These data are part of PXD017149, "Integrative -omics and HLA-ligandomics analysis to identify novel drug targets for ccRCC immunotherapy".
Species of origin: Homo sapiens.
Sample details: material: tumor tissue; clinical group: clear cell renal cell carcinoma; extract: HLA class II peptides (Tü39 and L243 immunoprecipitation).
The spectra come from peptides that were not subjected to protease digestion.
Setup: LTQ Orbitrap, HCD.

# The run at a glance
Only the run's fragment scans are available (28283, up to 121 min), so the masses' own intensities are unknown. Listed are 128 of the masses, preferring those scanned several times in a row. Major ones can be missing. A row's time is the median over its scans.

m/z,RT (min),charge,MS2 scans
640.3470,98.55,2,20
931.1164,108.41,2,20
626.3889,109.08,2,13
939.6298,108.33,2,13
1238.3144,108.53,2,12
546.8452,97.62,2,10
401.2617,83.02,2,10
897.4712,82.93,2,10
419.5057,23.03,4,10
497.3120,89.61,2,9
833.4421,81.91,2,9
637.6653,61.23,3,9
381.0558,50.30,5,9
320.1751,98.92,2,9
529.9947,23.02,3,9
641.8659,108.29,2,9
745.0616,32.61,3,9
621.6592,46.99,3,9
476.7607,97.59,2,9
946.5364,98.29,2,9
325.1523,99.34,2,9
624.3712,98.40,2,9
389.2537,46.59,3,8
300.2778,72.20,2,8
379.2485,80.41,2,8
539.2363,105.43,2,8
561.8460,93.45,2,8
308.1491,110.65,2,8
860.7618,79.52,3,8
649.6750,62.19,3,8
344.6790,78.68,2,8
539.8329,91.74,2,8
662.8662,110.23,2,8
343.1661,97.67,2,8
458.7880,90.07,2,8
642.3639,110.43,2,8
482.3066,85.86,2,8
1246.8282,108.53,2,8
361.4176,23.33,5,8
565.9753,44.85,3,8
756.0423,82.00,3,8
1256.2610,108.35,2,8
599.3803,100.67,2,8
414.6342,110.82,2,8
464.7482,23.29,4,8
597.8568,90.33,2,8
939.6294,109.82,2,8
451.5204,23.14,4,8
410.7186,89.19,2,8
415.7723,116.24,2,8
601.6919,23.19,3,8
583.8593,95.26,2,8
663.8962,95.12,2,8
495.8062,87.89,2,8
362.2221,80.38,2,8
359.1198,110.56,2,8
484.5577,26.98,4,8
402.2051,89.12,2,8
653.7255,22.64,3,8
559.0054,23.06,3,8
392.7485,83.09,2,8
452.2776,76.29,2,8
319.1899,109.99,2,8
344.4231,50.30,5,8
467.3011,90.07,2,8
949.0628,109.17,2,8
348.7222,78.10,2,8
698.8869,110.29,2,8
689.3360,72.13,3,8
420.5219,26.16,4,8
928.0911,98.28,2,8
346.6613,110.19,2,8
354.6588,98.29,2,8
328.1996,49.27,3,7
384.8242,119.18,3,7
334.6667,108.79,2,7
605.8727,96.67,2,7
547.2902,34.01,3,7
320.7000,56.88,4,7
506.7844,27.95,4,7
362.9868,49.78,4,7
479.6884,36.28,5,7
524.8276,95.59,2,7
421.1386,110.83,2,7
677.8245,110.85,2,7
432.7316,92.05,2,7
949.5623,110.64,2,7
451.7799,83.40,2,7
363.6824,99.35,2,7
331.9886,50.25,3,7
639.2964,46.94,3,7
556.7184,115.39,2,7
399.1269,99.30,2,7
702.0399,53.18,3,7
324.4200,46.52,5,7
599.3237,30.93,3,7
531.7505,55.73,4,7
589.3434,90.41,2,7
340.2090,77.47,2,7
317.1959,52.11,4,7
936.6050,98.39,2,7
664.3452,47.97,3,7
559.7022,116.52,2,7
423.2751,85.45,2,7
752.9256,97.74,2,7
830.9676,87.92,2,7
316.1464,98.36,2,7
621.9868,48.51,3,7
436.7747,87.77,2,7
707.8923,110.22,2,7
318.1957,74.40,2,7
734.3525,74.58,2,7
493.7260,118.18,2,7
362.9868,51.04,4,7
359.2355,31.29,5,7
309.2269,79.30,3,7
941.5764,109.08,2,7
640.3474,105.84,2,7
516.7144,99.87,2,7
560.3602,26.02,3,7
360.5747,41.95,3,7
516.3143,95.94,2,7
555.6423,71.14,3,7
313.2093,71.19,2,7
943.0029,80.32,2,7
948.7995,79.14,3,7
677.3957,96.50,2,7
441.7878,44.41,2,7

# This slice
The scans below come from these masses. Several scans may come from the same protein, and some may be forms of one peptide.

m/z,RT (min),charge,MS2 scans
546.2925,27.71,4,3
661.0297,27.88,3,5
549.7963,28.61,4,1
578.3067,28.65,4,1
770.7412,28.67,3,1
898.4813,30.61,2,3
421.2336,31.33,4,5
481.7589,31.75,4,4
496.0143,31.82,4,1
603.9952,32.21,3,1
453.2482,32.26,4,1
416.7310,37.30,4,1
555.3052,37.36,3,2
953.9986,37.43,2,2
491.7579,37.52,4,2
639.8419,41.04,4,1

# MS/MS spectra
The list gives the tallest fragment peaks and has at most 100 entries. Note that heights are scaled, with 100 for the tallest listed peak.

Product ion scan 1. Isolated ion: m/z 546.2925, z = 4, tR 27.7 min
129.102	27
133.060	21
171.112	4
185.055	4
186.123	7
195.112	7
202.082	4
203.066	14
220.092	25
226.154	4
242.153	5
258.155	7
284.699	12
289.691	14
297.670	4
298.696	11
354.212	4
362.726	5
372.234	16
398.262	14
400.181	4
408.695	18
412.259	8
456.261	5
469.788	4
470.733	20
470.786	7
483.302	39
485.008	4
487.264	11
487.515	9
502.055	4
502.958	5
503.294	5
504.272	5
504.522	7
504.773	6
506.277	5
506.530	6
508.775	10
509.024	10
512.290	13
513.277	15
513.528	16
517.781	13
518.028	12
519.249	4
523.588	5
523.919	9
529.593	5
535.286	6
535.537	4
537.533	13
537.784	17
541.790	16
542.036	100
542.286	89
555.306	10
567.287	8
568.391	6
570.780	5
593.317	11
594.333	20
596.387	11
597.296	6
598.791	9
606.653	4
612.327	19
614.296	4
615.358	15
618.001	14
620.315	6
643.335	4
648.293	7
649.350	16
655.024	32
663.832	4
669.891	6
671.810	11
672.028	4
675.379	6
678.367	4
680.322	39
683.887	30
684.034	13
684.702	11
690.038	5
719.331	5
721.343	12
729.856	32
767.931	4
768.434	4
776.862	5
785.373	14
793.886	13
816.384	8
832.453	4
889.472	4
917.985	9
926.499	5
Explained peaks:
ion	m/z
y1 +N	133.060
y2 +S	220.092
y5 +NGK	519.249
y6 +E	648.293
y7 +A	719.331
y8 +P	816.384
y8^2+	408.695
y11^2+ +SRH	598.791
y12^2+ +Y	680.322
y13^2+ +V	729.856
y14^2+ +Q	793.886
y14^3+	529.593
y15^3+ +I	567.287
b2 +RT	258.155
b4 +PK	483.302
b4^2+	242.153
b5 +I	596.387
b5^2+	298.696
b6^2+ +Q	362.726
b7^2+ +V	412.259
b10^2+ +YSR	615.358
b11^2+ +H	683.887
b11^3+	456.261
b13^2+ +PA	767.931
b13^3+	512.290
b14^2+ +E	832.453
b14^3+	555.306
b15^2+ +N	889.472
b15^3+	593.317
b16^2+ +G	917.985
b16^3+	612.327
b17^3+ +K	655.024
b18^3+ +S	684.034
y2-H2O	202.082
y2-NH3	203.066
y8-NH3^2+	400.181
y12-NH3^2+	671.810
y13-NH3^2+	721.343
y14-NH3^2+	785.373
b5-H2O^2+	289.691
b6-NH3^2+	354.212
b11-NH3^2+	675.379
a5	568.391
prec-H2O^4+	541.790
prec-NH3^4+	542.036
internal GK	186.123
internal PK	226.154
internal PAENGK	597.296
prec-NH3^4+ M+1	542.286
b13^2+ M+1	768.434
Sequence: RTPKIQVYSRHPAENGKSN (prob. 99%)

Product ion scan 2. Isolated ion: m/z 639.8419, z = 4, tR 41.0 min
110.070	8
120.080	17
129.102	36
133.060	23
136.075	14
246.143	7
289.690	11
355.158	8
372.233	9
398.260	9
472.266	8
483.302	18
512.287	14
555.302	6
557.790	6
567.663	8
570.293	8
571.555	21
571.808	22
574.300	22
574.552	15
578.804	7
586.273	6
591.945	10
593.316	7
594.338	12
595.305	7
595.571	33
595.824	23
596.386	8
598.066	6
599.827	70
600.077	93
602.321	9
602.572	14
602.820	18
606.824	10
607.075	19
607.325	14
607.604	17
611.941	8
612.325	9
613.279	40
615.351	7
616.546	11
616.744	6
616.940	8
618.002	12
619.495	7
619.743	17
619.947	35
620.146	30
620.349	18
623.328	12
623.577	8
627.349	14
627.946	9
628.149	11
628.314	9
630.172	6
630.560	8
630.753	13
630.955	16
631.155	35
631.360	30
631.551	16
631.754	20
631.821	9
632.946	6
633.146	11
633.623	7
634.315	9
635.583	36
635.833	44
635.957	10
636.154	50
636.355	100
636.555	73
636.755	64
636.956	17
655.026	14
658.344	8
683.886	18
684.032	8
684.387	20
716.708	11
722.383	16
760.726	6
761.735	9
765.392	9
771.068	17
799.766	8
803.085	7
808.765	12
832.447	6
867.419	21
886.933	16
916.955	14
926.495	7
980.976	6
Against scan 1, this peptide measures about 374.20 Da heavier. Shared peaks include that scan's b13^3+, b14^2+, b14^3+, b15^3+, b16^3+, b17^3+, b18^3+ and y1. Moved by the same mass, divided by the ion's charge: that scan's y12^2+ to 867.419 (y15^2+ here), y13^2+ to 916.955 (y16^2+ here), y14^2+ to 980.976 (y17^2+ here).
Explained peaks:
ion	m/z
y1 +N	133.060
y2 +L	246.143
y6	722.383
y15^2+	867.419
y16^2+ +V	916.955
y17^2+ +Q	980.976
b4	483.302
b5 +I	596.386
b10^2+	615.351
b11^2+ +H	683.886
b13^3+ +PA	512.287
b14^2+ +E	832.447
b14^3+	555.302
b15^3+ +N	593.316
b16^3+ +G	612.325
b17^3+ +K	655.026
b18^3+ +S	684.032
b20^3+ +NF	771.068
b21^3+ +L	808.765
b5-H2O^2+	289.690
prec-NH3^4+	635.583
Imm-H	110.070
Imm-F	120.080
Imm-Y	136.075
prec-NH3^4+ M+1	635.833
b11^2+ M+1	684.387
Sequence: RTPKIQVYSRHPAENGKSNFLN (prob. 99%)

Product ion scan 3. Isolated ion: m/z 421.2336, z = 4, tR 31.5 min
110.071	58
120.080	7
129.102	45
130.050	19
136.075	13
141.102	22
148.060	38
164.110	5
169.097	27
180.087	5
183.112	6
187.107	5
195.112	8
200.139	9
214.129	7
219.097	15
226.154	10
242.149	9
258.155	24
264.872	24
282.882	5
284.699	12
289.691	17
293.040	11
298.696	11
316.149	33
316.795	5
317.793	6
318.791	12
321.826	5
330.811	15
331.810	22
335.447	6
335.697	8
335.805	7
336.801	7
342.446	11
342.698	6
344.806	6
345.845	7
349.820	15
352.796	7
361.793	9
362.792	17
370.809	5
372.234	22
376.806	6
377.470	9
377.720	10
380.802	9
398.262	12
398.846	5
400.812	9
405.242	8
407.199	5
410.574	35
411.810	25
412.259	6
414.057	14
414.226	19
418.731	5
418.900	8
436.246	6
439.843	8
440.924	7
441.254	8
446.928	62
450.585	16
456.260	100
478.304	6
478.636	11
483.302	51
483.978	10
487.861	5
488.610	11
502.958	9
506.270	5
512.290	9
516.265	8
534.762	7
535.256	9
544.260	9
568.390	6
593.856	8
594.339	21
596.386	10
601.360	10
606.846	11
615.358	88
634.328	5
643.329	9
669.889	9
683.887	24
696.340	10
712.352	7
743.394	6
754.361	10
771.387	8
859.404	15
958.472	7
Relative to scan 1, the neutral mass is about 500.24 Da lighter. Shared peaks include scan 1's b4, b5, b5^2+, b7^2+, b10^2+, b11^2+, b11^3+ and b13^3+. Moved by the same mass: that scan's y6 to 148.060 (y1 here), y7 to 219.097 (y2 here), y8 to 316.149 (y3 here).
Explained peaks:
ion	m/z
y1 +E	148.060
y2 +A	219.097
y3 +P	316.149
y6 +SRH	696.340
y7 +Y	859.404
y8 +V	958.472
b2 +RT	258.155
b4 +PK	483.302
b5 +I	596.386
b5^2+	298.696
b7^2+ +QV	412.259
b10^2+ +YSR	615.358
b10^3+	410.574
b11^2+ +H	683.887
b11^3+	456.260
b12^3+ +P	488.610
b13^3+ +A	512.290
y1-H2O	130.050
y9-H2O^2+	534.762
y9-NH3^2+	535.256
b5-H2O^2+	289.691
b10-NH3^2+	606.846
a5	568.390
internal PA-CO	141.102
internal PA	169.097
internal PK	226.154
internal IQ	242.149
internal YSR	407.199
internal VYSR	506.270
internal YSRH	544.260
Imm-H	110.071
Imm-Y	136.075
Sequence: RTPKIQVYSRHPAE (prob. 99%)

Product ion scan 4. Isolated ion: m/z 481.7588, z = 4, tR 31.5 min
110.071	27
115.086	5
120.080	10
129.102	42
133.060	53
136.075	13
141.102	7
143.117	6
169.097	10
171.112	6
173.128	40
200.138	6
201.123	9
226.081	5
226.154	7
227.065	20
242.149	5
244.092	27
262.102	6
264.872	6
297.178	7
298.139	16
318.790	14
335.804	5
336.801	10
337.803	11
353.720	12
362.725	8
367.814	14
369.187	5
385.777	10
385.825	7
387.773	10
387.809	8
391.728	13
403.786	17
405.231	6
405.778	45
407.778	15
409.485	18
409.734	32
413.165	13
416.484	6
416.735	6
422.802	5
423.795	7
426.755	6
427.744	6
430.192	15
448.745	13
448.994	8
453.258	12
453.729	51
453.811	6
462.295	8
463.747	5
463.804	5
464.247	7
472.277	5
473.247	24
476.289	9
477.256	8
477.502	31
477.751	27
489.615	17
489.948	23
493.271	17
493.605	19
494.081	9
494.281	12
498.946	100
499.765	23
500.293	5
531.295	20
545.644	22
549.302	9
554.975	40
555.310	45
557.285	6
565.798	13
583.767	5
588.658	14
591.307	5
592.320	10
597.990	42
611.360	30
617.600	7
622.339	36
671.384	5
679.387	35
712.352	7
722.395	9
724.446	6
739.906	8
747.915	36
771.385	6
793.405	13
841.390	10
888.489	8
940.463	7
Explained peaks:
ion	m/z
y1 +N	133.060
y2 +E	262.102
y4 +PA	430.192
b5	611.360
b6 +I	724.446
b6^2+	362.725
b7^2+ +Q	426.755
b8^2+ +V	476.289
b11^2+ +YSR	679.387
b11^3+	453.258
b12^2+ +H	747.915
b12^3+	498.946
b13^3+ +P	531.295
b14^3+ +A	554.975
b15^3+ +E	597.990
y2-H2O	244.092
y4-NH3	413.165
b3-NH3	369.187
b5-H2O^2+	297.178
b6-H2O^2+	353.720
b9-NH3^2+	549.302
prec-H2O^4+	477.256
prec-NH3^4+	477.502
internal PAE	298.139
Imm-H	110.071
Imm-Y	136.075
prec-NH3^4+ M+1	477.751
b14^3+ M+1	555.310
Sequence: QRTPKIQVYSRHPAEN (prob. 98%)

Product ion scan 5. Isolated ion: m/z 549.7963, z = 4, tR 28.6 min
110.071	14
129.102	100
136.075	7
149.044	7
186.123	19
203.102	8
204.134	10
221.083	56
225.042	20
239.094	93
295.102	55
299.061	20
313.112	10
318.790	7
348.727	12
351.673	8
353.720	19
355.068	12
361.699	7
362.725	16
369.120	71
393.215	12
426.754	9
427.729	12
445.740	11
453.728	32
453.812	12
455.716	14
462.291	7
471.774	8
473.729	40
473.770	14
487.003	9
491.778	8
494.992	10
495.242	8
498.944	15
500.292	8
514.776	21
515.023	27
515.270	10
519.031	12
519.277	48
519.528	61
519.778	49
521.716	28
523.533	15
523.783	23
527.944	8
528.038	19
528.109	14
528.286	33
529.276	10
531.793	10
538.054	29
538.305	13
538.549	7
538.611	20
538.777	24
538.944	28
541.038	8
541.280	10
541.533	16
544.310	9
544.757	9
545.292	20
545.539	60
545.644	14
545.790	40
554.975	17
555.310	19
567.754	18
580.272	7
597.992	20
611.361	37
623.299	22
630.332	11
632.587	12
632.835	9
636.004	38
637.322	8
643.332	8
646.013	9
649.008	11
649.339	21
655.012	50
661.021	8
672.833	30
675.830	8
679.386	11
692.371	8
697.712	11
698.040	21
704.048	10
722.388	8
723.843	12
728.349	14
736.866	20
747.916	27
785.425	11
Against scan 4, the neutral mass is about 272.15 Da heavier. Shared peaks include that scan's b5, b6^2+, b7^2+, b11^2+, b12^2+, b12^3+, b14^3+ and b15^3+.
Explained peaks:
ion	m/z
y7^2+	351.673
y11^2+	623.299
y12^2+ +V	672.833
y13^2+ +Q	736.866
y14^3+ +I	529.276
b5	611.361
b6^2+ +I	362.725
b7^2+ +Q	426.754
b11^2+	679.386
b12^2+ +H	747.916
b12^3+	498.944
b14^3+ +PA	554.975
b15^3+ +E	597.992
b16^3+ +N	636.004
b17^3+ +G	655.012
b18^3+ +K	697.712
y13-NH3^2+	728.349
b6-H2O^2+	353.720
prec-H2O^4+	545.292
prec-NH3^4+	545.539
Imm-H	110.071
Imm-Y	136.075
prec-NH3^4+ M+1	545.790
b14^3+ M+1	555.310
b18^3+ M+1	698.040
Sequence: QRTPKIQVYSRHPAENGKS (prob. 99%)

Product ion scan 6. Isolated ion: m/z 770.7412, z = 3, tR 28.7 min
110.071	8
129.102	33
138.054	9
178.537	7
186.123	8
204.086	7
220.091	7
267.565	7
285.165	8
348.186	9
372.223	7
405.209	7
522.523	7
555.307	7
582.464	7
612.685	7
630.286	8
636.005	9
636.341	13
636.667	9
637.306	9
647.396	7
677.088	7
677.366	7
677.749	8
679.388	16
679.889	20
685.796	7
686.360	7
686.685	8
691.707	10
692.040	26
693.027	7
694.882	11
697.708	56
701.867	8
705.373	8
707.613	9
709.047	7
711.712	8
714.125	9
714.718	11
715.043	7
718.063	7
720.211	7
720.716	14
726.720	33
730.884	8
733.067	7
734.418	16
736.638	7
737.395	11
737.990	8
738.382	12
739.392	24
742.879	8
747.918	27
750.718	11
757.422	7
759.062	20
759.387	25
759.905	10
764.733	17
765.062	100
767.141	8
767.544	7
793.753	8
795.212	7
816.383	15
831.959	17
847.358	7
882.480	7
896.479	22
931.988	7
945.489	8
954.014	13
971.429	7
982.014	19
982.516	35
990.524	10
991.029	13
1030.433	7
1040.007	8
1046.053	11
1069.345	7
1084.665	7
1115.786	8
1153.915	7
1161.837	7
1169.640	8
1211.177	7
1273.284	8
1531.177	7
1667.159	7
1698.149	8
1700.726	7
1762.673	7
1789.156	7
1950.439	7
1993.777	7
Relative to scan 1, this peptide measures about 128.06 Da heavier. Recurring here: scan 1's y2 and y8. Moved by the same mass, divided by the ion's charge: that scan's b10^2+ to 679.388 (b11^2+ here), b11^2+ to 747.918 (b12^2+ here), b13^2+ to 831.959 (b14^2+ here), b14^2+ to 896.479 (b15^2+ here), b16^2+ to 982.014 (b17^2+ here).
Explained peaks:
ion	m/z
y2 +SN	220.091
y3 +K	348.186
y4 +G	405.209
y8	816.383
b2 +QR	285.165
b11^2+	679.388
b12^2+ +H	747.918
b14^2+ +PA	831.959
b15^2+ +E	896.479
b17^2+ +NG	982.014
b18^2+ +K	1046.053
y6-H2O	630.286
b12-NH3^2+	739.392
prec-H2O^3+	764.733
prec-NH3^3+	765.062
Imm-H	110.071
b11^2+ M+1	679.889
b17^2+ M+1	982.516
Sequence: QRTPKIQVYSRHPAENGKSN (prob. 90%)

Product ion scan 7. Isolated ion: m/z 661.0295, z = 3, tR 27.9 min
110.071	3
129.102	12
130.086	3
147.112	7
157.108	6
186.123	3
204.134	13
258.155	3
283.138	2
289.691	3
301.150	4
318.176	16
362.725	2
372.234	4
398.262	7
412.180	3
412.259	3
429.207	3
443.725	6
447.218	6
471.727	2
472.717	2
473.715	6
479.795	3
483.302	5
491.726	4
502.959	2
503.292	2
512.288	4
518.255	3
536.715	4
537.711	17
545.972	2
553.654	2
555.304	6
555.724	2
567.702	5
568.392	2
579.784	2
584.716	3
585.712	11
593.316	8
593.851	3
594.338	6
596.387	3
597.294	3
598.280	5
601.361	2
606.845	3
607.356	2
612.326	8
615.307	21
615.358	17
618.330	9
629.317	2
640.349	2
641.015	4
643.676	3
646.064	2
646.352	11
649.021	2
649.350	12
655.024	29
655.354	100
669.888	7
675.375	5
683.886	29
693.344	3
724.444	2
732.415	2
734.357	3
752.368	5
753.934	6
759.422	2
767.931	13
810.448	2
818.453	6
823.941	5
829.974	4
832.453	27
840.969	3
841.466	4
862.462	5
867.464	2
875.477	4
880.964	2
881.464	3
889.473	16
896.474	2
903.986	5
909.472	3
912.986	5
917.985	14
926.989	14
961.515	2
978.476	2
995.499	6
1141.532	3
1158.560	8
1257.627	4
Against scan 1, this peptide measures about 201.07 Da lighter. Recurring here: scan 1's b6^2+, b7^2+, b10^2+, b11^2+, b13^2+, b14^2+, b15^2+ and b16^2+. Moved by the same mass, divided by the ion's charge: that scan's y5 to 318.176 (y3 here), y6 to 447.218 (y4 here), y7 to 518.255 (y5 here), y8 to 615.307 (y6 here), y12^2+ to 579.784 (y10^2+ here).
Explained peaks:
ion	m/z
y1 +K	147.112
y2 +G	204.134
y3 +N	318.176
y4 +E	447.218
y5 +A	518.255
y6 +P	615.307
y7 +H	752.368
y9 +SR	995.499
y10 +Y	1158.560
y10^2+	579.784
y11 +V	1257.627
y11^2+	629.317
y12^2+ +Q	693.344
y15^2+ +PKI	862.462
y16^2+ +T	912.986
b2 +RT	258.155
b4 +PK	483.302
b5 +I	596.387
b6 +Q	724.444
b6^2+	362.725
b7^2+ +V	412.259
b10^2+ +YSR	615.358
b11^2+ +H	683.886
b12^2+ +P	732.415
b13^2+ +A	767.931
b14^2+ +E	832.453
b15^2+ +N	889.473
b16^2+ +G	917.985
y1-H2O	129.102
y1-NH3	130.086
y2-H2O	186.123
y3-NH3	301.150
y4-H2O	429.207
y6-H2O	597.294
y6-NH3	598.280
y7-H2O	734.357
y9-NH3	978.476
y10-NH3	1141.532
y16-H2O^2+	903.986
b5-H2O^2+	289.691
b10-NH3^2+	606.845
b11-NH3^2+	675.375
b13-NH3^2+	759.422
b14-NH3^2+	823.941
b15-NH3^2+	880.964
b16-NH3^2+	909.472
a5	568.392
prec-H2O^3+	655.024
prec-NH3^3+	655.354
internal PAEN	412.180
Imm-H	110.071
b15-NH3^2+ M+1	881.464
Sequence: RTPKIQVYSRHPAENGK (prob. 99%)

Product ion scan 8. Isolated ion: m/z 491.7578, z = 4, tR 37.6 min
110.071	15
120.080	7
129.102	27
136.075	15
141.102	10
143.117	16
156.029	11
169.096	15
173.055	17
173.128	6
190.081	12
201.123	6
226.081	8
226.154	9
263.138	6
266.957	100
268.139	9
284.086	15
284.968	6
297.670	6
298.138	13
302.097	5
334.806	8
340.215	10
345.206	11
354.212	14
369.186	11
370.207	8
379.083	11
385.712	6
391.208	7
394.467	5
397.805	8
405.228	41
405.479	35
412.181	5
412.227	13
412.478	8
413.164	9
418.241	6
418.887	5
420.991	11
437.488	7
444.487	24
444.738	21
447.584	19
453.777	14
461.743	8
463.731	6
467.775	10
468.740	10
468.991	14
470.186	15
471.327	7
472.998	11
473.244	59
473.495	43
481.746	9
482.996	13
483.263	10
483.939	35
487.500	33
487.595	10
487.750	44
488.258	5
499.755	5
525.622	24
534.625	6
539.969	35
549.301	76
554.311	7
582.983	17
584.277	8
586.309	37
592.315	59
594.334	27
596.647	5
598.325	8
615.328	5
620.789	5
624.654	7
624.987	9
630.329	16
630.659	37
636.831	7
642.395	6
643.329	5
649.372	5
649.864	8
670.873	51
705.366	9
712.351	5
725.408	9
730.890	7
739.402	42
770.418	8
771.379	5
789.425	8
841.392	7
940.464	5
Explained peaks:
ion	m/z
y2 +NG	190.081
b2 +[Gln->pyro-Glu]-QR	268.139
b3 +T	369.186
b5 +PK	594.334
b5^2+	297.670
b6^2+ +I	354.212
b7^2+ +Q	418.241
b8^2+ +V	467.775
b11^2+ +YSR	670.873
b11^3+	447.584
b12^2+ +H	739.402
b13^3+ +P	525.622
b15^3+ +AE	592.315
b16^3+ +N	630.329
y2-NH3	173.055
y3-NH3	302.097
y5-NH3	470.186
y11-NH3^2+	620.789
b6-H2O^2+	345.206
b12-NH3^2+	730.890
prec-NH3^4+	487.500
internal PAE	298.138
internal PAEN	412.181
Imm-H	110.071
Imm-Y	136.075
prec-NH3^4+ M+1	487.750
Sequence: [Gln->pyro-Glu]-QRTPKIQVYSRHPAENG (prob. 99%)

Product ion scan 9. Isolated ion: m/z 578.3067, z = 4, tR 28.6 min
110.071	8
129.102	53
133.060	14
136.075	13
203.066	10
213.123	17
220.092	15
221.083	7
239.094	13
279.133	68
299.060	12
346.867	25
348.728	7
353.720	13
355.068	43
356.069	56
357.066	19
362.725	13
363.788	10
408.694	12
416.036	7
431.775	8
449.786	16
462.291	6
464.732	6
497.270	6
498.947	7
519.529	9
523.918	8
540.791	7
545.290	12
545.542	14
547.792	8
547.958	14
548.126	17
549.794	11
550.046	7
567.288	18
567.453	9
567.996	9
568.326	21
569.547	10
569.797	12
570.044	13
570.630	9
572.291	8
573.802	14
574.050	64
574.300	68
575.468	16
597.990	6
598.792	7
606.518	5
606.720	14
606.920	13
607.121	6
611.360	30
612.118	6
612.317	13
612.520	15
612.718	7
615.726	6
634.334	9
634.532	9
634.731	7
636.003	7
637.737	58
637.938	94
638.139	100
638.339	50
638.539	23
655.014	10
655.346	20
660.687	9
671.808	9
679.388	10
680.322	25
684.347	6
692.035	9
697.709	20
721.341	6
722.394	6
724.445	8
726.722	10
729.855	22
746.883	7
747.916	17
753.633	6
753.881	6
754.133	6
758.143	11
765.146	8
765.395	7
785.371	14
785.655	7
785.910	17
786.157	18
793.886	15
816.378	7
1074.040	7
The same neutral mass as scan 6, in a different charge state and at about the same time. Recurring here: that scan's b11^2+, b12^2+, y2 and y8.
Explained peaks:
ion	m/z
y1 +N	133.060
y2 +S	220.092
y8	816.378
y8^2+	408.694
y11^2+ +SRH	598.792
y12^2+ +Y	680.322
y13^2+ +V	729.855
y14^2+ +Q	793.886
y15^3+ +I	567.288
b5	611.360
b6 +I	724.445
b6^2+	362.725
b11^2+	679.388
b12^2+ +H	747.916
b12^3+	498.947
b15^3+ +PAE	597.990
b16^3+ +N	636.003
b17^3+ +G	655.014
b18^3+ +K	697.709
b19^3+ +S	726.722
y2-NH3	203.066
y12-NH3^2+	671.808
y13-NH3^2+	721.341
y14-NH3^2+	785.371
b6-H2O^2+	353.720
prec-H2O^4+	573.802
prec-NH3^4+	574.050
Imm-H	110.071
Imm-Y	136.075
prec-NH3^4+ M+1	574.300
b17^3+ M+1	655.346
Sequence: QRTPKIQVYSRHPAENGKSN (prob. 99%)

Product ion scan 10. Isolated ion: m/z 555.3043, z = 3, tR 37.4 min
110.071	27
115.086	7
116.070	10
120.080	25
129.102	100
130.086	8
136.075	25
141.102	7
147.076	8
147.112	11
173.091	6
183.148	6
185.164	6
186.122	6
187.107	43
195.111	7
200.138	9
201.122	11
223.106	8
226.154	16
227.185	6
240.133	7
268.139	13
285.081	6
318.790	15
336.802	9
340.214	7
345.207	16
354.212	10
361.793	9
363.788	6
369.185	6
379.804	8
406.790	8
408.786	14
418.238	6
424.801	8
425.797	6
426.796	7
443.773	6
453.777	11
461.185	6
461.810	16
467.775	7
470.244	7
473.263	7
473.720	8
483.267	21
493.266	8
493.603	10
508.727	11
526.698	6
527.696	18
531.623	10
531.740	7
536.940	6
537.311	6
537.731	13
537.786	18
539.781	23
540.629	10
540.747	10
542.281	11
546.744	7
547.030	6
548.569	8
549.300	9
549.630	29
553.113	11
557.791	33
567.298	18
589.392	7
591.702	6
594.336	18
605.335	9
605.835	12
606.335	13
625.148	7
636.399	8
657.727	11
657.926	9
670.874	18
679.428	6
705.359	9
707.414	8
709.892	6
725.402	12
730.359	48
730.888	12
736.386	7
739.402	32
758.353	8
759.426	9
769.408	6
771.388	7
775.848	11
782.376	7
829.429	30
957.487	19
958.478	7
Against scan 8, the neutral mass is about 300.11 Da lighter. The peaks in common include scan 8's b2, b3, b5, b6^2+, b7^2+, b8^2+, b11^2+ and b12^2+.
Explained peaks:
ion	m/z
y2 +PA	187.107
y5 +SRH	567.298
y6 +Y	730.359
y7 +V	829.429
y8 +Q	957.487
b2 +[Gln->pyro-Glu]-QR	268.139
b3 +T	369.185
b5 +PK	594.336
b6 +I	707.414
b6^2+	354.212
b7^2+ +Q	418.238
b8^2+ +V	467.775
b11^2+ +YSR	670.874
b12^2+ +H	739.402
y8-H2O^2+	470.244
b6-H2O^2+	345.207
b12-NH3^2+	730.888
prec-NH3^3+	549.630
Imm-H	110.071
Imm-Y	136.075
Sequence: [Gln->pyro-Glu]-QRTPKIQVYSRHPA (prob. 99%)

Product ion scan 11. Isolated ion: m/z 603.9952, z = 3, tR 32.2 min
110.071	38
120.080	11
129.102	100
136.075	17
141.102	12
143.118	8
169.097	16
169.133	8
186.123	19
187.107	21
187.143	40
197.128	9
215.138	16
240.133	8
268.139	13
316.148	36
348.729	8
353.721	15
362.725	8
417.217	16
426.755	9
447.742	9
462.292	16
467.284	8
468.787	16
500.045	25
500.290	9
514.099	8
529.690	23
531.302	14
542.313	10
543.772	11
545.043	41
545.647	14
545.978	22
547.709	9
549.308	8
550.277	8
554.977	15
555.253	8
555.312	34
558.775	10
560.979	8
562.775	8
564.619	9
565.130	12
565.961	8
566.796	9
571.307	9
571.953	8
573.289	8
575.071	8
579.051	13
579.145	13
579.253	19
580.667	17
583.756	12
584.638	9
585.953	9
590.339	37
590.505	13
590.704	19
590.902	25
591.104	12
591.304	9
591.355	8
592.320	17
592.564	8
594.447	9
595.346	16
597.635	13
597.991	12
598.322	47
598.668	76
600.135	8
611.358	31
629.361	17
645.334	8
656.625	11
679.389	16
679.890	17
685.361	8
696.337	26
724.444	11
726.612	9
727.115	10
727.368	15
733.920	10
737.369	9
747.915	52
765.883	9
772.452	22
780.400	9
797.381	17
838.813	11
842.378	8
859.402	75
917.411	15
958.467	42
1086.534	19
Relative to scan 4, the neutral mass is about 114.04 Da lighter. The peaks in common include that scan's b5, b6, b6^2+, b7^2+, b11^2+ and b12^2+. Moved by the same mass: scan 4's y4 to 316.148 (y3 here).
Explained peaks:
ion	m/z
y3 +PAE	316.148
y6 +SRH	696.337
y7 +Y	859.402
y8 +V	958.467
y9 +Q	1086.534
y9^2+	543.772
b5	611.358
b6 +I	724.444
b6^2+	362.725
b7^2+ +Q	426.755
b11^2+	679.389
b12^2+ +H	747.915
y5-H2O	591.304
y7-NH3	842.378
b2-NH3	268.139
b6-H2O^2+	353.721
b8-H2O^2+	467.284
b9-NH3^2+	549.308
prec-H2O^3+	597.991
prec-NH3^3+	598.322
Imm-H	110.071
Imm-Y	136.075
b11^2+ M+1	679.890
Sequence: QRTPKIQVYSRHPAE (prob. 99%)

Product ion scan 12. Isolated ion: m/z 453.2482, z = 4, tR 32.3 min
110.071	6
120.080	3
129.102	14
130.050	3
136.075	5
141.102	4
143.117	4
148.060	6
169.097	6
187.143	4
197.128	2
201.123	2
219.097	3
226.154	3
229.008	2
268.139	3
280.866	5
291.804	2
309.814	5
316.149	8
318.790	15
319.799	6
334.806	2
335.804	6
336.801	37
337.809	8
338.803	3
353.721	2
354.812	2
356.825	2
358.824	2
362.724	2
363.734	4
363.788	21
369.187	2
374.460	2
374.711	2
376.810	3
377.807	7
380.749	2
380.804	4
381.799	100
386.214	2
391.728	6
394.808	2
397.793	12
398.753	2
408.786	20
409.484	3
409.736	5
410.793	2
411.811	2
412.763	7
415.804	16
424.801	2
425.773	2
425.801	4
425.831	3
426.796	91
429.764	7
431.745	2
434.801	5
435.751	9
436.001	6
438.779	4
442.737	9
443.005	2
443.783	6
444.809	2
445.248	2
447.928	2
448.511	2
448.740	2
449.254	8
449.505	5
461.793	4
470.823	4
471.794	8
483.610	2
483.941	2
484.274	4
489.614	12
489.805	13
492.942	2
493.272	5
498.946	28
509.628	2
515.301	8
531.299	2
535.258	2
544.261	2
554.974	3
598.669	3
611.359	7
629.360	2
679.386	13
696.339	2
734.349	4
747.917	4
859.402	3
Same neutral mass as scan 11, in a different charge state and at about the same time. The peaks in common include scan 11's b5, b6^2+, b11^2+, b12^2+, y3, y6 and y7.
Explained peaks:
ion	m/z
y1 +E	148.060
y2 +A	219.097
y3 +P	316.149
y6 +SRH	696.339
y7 +Y	859.402
b3 +QRT	386.214
b5 +PK	611.359
b6^2+ +I	362.724
b11^2+	679.386
b12^2+ +H	747.917
b12^3+	498.946
b13^3+ +P	531.299
b14^3+ +A	554.974
y1-H2O	130.050
y9-NH3^2+	535.258
b2-NH3	268.139
b3-NH3	369.187
b6-H2O^2+	353.721
prec-H2O^4+	448.740
Imm-H	110.071
Imm-Y	136.075
Sequence: QRTPKIQVYSRHPAE (prob. 99%)

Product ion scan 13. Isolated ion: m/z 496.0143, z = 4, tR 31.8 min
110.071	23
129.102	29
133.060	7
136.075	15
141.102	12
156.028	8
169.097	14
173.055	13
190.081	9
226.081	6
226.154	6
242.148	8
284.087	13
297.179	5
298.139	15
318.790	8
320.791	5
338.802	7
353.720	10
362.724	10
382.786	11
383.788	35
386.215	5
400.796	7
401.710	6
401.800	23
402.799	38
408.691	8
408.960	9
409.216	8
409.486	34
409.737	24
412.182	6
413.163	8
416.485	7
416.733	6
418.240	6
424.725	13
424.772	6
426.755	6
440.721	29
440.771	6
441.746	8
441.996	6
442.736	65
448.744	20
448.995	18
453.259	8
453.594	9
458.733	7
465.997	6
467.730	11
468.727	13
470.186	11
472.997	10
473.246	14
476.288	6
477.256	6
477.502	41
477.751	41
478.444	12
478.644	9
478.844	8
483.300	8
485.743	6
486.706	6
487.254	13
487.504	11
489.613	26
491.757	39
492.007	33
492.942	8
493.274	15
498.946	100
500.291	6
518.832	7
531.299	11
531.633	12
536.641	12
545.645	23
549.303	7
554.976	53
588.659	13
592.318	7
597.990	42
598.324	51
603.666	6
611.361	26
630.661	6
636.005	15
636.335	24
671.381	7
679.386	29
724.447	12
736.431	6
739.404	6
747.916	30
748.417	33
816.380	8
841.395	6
Compared with scan 8, the neutral mass is about 17.03 Da heavier. Recurring here: that scan's y2. Moved by the same mass, divided by the ion's charge: scan 8's b3 to 386.215, b5 to 611.361, b6^2+ to 362.724, b7^2+ to 426.755, b8^2+ to 476.288.
Explained peaks:
ion	m/z
y2 +NG	190.081
b3 +QRT	386.215
b5 +PK	611.361
b6 +I	724.447
b6^2+	362.724
b7^2+ +Q	426.755
b8^2+ +V	476.288
b11^2+ +YSR	679.386
b11^3+	453.259
b12^2+ +H	747.916
b12^3+	498.946
b13^3+ +P	531.299
b14^3+ +A	554.976
b15^3+ +E	597.990
b16^3+ +N	636.005
y2-NH3	173.055
y5-NH3	470.186
b5-H2O^2+	297.179
b6-H2O^2+	353.720
b7-NH3^2+	418.240
b9-NH3^2+	549.303
b12-NH3^2+	739.404
prec-NH3^4+	491.757
internal PAE	298.139
internal PAEN	412.182
internal RTPK	483.300
Imm-H	110.071
Imm-Y	136.075
b11^3+ M+1	453.594
prec-NH3^4+ M+1	492.007
b13^3+ M+1	531.633
b15^3+ M+1	598.324
b16^3+ M+1	636.335
b12^2+ M+1	748.417
Sequence: QRTPKIQVYSRHPAENG (prob. 99%)

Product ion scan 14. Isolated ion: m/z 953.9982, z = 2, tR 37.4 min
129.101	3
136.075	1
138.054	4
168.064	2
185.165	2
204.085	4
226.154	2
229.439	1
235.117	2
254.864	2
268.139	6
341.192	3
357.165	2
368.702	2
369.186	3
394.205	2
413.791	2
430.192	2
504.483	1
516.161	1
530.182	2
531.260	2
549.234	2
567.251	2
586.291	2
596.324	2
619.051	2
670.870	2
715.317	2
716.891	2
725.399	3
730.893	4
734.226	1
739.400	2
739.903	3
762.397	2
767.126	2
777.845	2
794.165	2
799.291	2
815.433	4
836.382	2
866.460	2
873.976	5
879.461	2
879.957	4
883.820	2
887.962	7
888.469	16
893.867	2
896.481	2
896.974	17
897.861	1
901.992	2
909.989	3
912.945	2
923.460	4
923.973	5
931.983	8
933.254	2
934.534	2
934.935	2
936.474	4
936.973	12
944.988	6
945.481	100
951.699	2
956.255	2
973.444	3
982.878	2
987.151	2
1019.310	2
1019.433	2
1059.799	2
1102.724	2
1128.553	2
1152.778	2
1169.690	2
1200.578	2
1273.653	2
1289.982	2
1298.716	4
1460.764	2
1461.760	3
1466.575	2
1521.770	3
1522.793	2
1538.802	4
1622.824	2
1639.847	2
Against scan 4, this peptide measures about 17.02 Da lighter. The peaks in common include scan 4's y4. Shifted by that mass, divided by the ion's charge: that scan's b11^2+ to 670.870, b12^2+ to 739.400.
Explained peaks:
ion	m/z
y4	430.192
y5 +H	567.251
y8 +YSR	973.444
y10 +QV	1200.578
y13 +PKI	1538.802
y14 +T	1639.847
b2 +[Gln->pyro-Glu]-QR	268.139
b3 +T	369.186
b8	934.534
b11^2+ +YSR	670.870
b12^2+ +H	739.400
b15^2+ +PAE	887.962
y5-H2O	549.234
y13-NH3	1521.770
y14-NH3	1622.824
b12-NH3	1460.764
b12-NH3^2+	730.893
b15-NH3^2+	879.461
a3	341.192
prec-H2O^2+	944.988
prec-NH3^2+	945.481
internal PK	226.154
internal HP	235.117
Imm-Y	136.075
b12^2+ M+1	739.903
b15-NH3^2+ M+1	879.957
b12-NH3 M+1	1461.760
Sequence: [Gln->pyro-Glu]-QRTPKIQVYSRHPAEN (prob. 90%)

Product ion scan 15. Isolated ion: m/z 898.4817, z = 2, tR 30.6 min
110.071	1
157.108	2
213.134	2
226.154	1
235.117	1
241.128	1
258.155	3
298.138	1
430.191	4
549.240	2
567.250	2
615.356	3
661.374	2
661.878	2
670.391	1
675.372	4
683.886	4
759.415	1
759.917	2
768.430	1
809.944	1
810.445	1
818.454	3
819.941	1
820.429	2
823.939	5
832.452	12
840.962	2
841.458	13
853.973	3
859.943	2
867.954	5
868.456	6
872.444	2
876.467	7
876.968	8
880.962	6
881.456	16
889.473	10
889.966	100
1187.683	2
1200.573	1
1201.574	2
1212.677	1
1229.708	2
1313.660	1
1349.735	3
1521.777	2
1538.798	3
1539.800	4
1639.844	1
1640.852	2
Against scan 3, the neutral mass is about 114.04 Da heavier. The peaks in common include that scan's b2, b10^2+ and b11^2+. Shifted by that mass: that scan's y3 to 430.191 (y4 here).
Explained peaks:
ion	m/z
y4	430.191
y5 +H	567.250
y10	1200.573
y11 +I	1313.660
y13 +PK	1538.798
y14 +T	1639.844
y14^2+	820.429
b2 +RT	258.155
b10	1229.708
b10^2+	615.356
b11^2+ +H	683.886
b14^2+ +PAE	832.452
y5-H2O	549.240
y13-NH3	1521.777
b2-NH3	241.128
b10-NH3	1212.677
b11-NH3	1349.735
b11-NH3^2+	675.372
b13-NH3^2+	759.415
b14-NH3^2+	823.939
prec-H2O^2+	889.473
prec-NH3^2+	889.966
internal PK	226.154
internal HP	235.117
internal PAE	298.138
Imm-H	110.071
b13-NH3^2+ M+1	759.917
y13 M+1	1539.800
y14 M+1	1640.852
Sequence: RTPKIQVYSRHPAEN (prob. 99%)

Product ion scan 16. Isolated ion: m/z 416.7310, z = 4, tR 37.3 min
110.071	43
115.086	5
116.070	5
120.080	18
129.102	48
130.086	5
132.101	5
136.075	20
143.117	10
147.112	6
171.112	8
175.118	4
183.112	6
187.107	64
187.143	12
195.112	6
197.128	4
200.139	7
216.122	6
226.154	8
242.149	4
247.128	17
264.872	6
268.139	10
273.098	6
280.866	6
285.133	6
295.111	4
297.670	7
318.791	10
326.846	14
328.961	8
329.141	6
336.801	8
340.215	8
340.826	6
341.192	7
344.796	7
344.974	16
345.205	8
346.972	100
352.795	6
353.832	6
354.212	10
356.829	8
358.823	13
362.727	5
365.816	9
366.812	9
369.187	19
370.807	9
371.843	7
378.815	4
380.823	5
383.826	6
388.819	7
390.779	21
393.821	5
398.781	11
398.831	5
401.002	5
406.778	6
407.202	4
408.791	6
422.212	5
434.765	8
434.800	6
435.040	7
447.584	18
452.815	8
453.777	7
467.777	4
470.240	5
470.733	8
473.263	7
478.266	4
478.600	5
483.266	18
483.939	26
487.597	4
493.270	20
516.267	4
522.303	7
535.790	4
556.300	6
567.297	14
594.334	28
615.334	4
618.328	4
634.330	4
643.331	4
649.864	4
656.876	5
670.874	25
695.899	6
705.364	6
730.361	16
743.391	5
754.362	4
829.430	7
Same neutral mass as scan 10, at another charge and at about the same time. Shared peaks include that scan's b5, b6^2+, b8^2+, b11^2+, y2, y5, y6 and y7.
Explained peaks:
ion	m/z
y2 +PA	187.107
y5 +SRH	567.297
y6 +Y	730.361
y7 +V	829.430
y9^2+ +IQ	535.790
b2 +[Gln->pyro-Glu]-QR	268.139
b3 +T	369.187
b5 +PK	594.334
b5^2+	297.670
b6^2+ +I	354.212
b8^2+ +QV	467.777
b11^2+ +YSR	670.874
b11^3+	447.584
b12^3+ +H	493.270
y8-H2O^2+	470.240
y8-NH3^2+	470.733
b6-H2O^2+	345.205
a3	341.192
internal YSR	407.202
Imm-H	110.071
Imm-Y	136.075
Sequence: [Gln->pyro-Glu]-QRTPKIQVYSRHPA (prob. 99%)

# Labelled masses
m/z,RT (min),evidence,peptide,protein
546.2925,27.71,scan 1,RTPKIQVYSRHPAENGKSN,B2M
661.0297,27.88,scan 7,RTPKIQVYSRHPAENGK,B2M
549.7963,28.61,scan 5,QRTPKIQVYSRHPAENGKS,B2M
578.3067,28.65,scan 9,QRTPKIQVYSRHPAENGKSN,B2M
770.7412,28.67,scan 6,QRTPKIQVYSRHPAENGKSN,B2M
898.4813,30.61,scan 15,RTPKIQVYSRHPAEN,B2M
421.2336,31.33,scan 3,RTPKIQVYSRHPAE,B2M
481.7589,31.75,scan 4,QRTPKIQVYSRHPAEN,B2M
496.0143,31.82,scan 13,QRTPKIQVYSRHPAENG,B2M
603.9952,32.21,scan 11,QRTPKIQVYSRHPAE,B2M
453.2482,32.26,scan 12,QRTPKIQVYSRHPAE,B2M
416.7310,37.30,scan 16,[Gln->pyro-Glu]-QRTPKIQVYSRHPA,B2M
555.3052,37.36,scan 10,[Gln->pyro-Glu]-QRTPKIQVYSRHPA,B2M
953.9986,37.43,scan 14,[Gln->pyro-Glu]-QRTPKIQVYSRHPAEN,B2M
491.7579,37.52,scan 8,[Gln->pyro-Glu]-QRTPKIQVYSRHPAENG,B2M
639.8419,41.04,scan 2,RTPKIQVYSRHPAENGKSNFLN,B2M

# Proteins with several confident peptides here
- Scans 1, 2, 3, 4, 5, 6, 7, 8, 9, 10, 11, 12, 13, 14, 15 and 16: 11 peptides of Beta-2-microglobulin (B2M, P61769). These scans cover residues 22-44 of its 119 residues.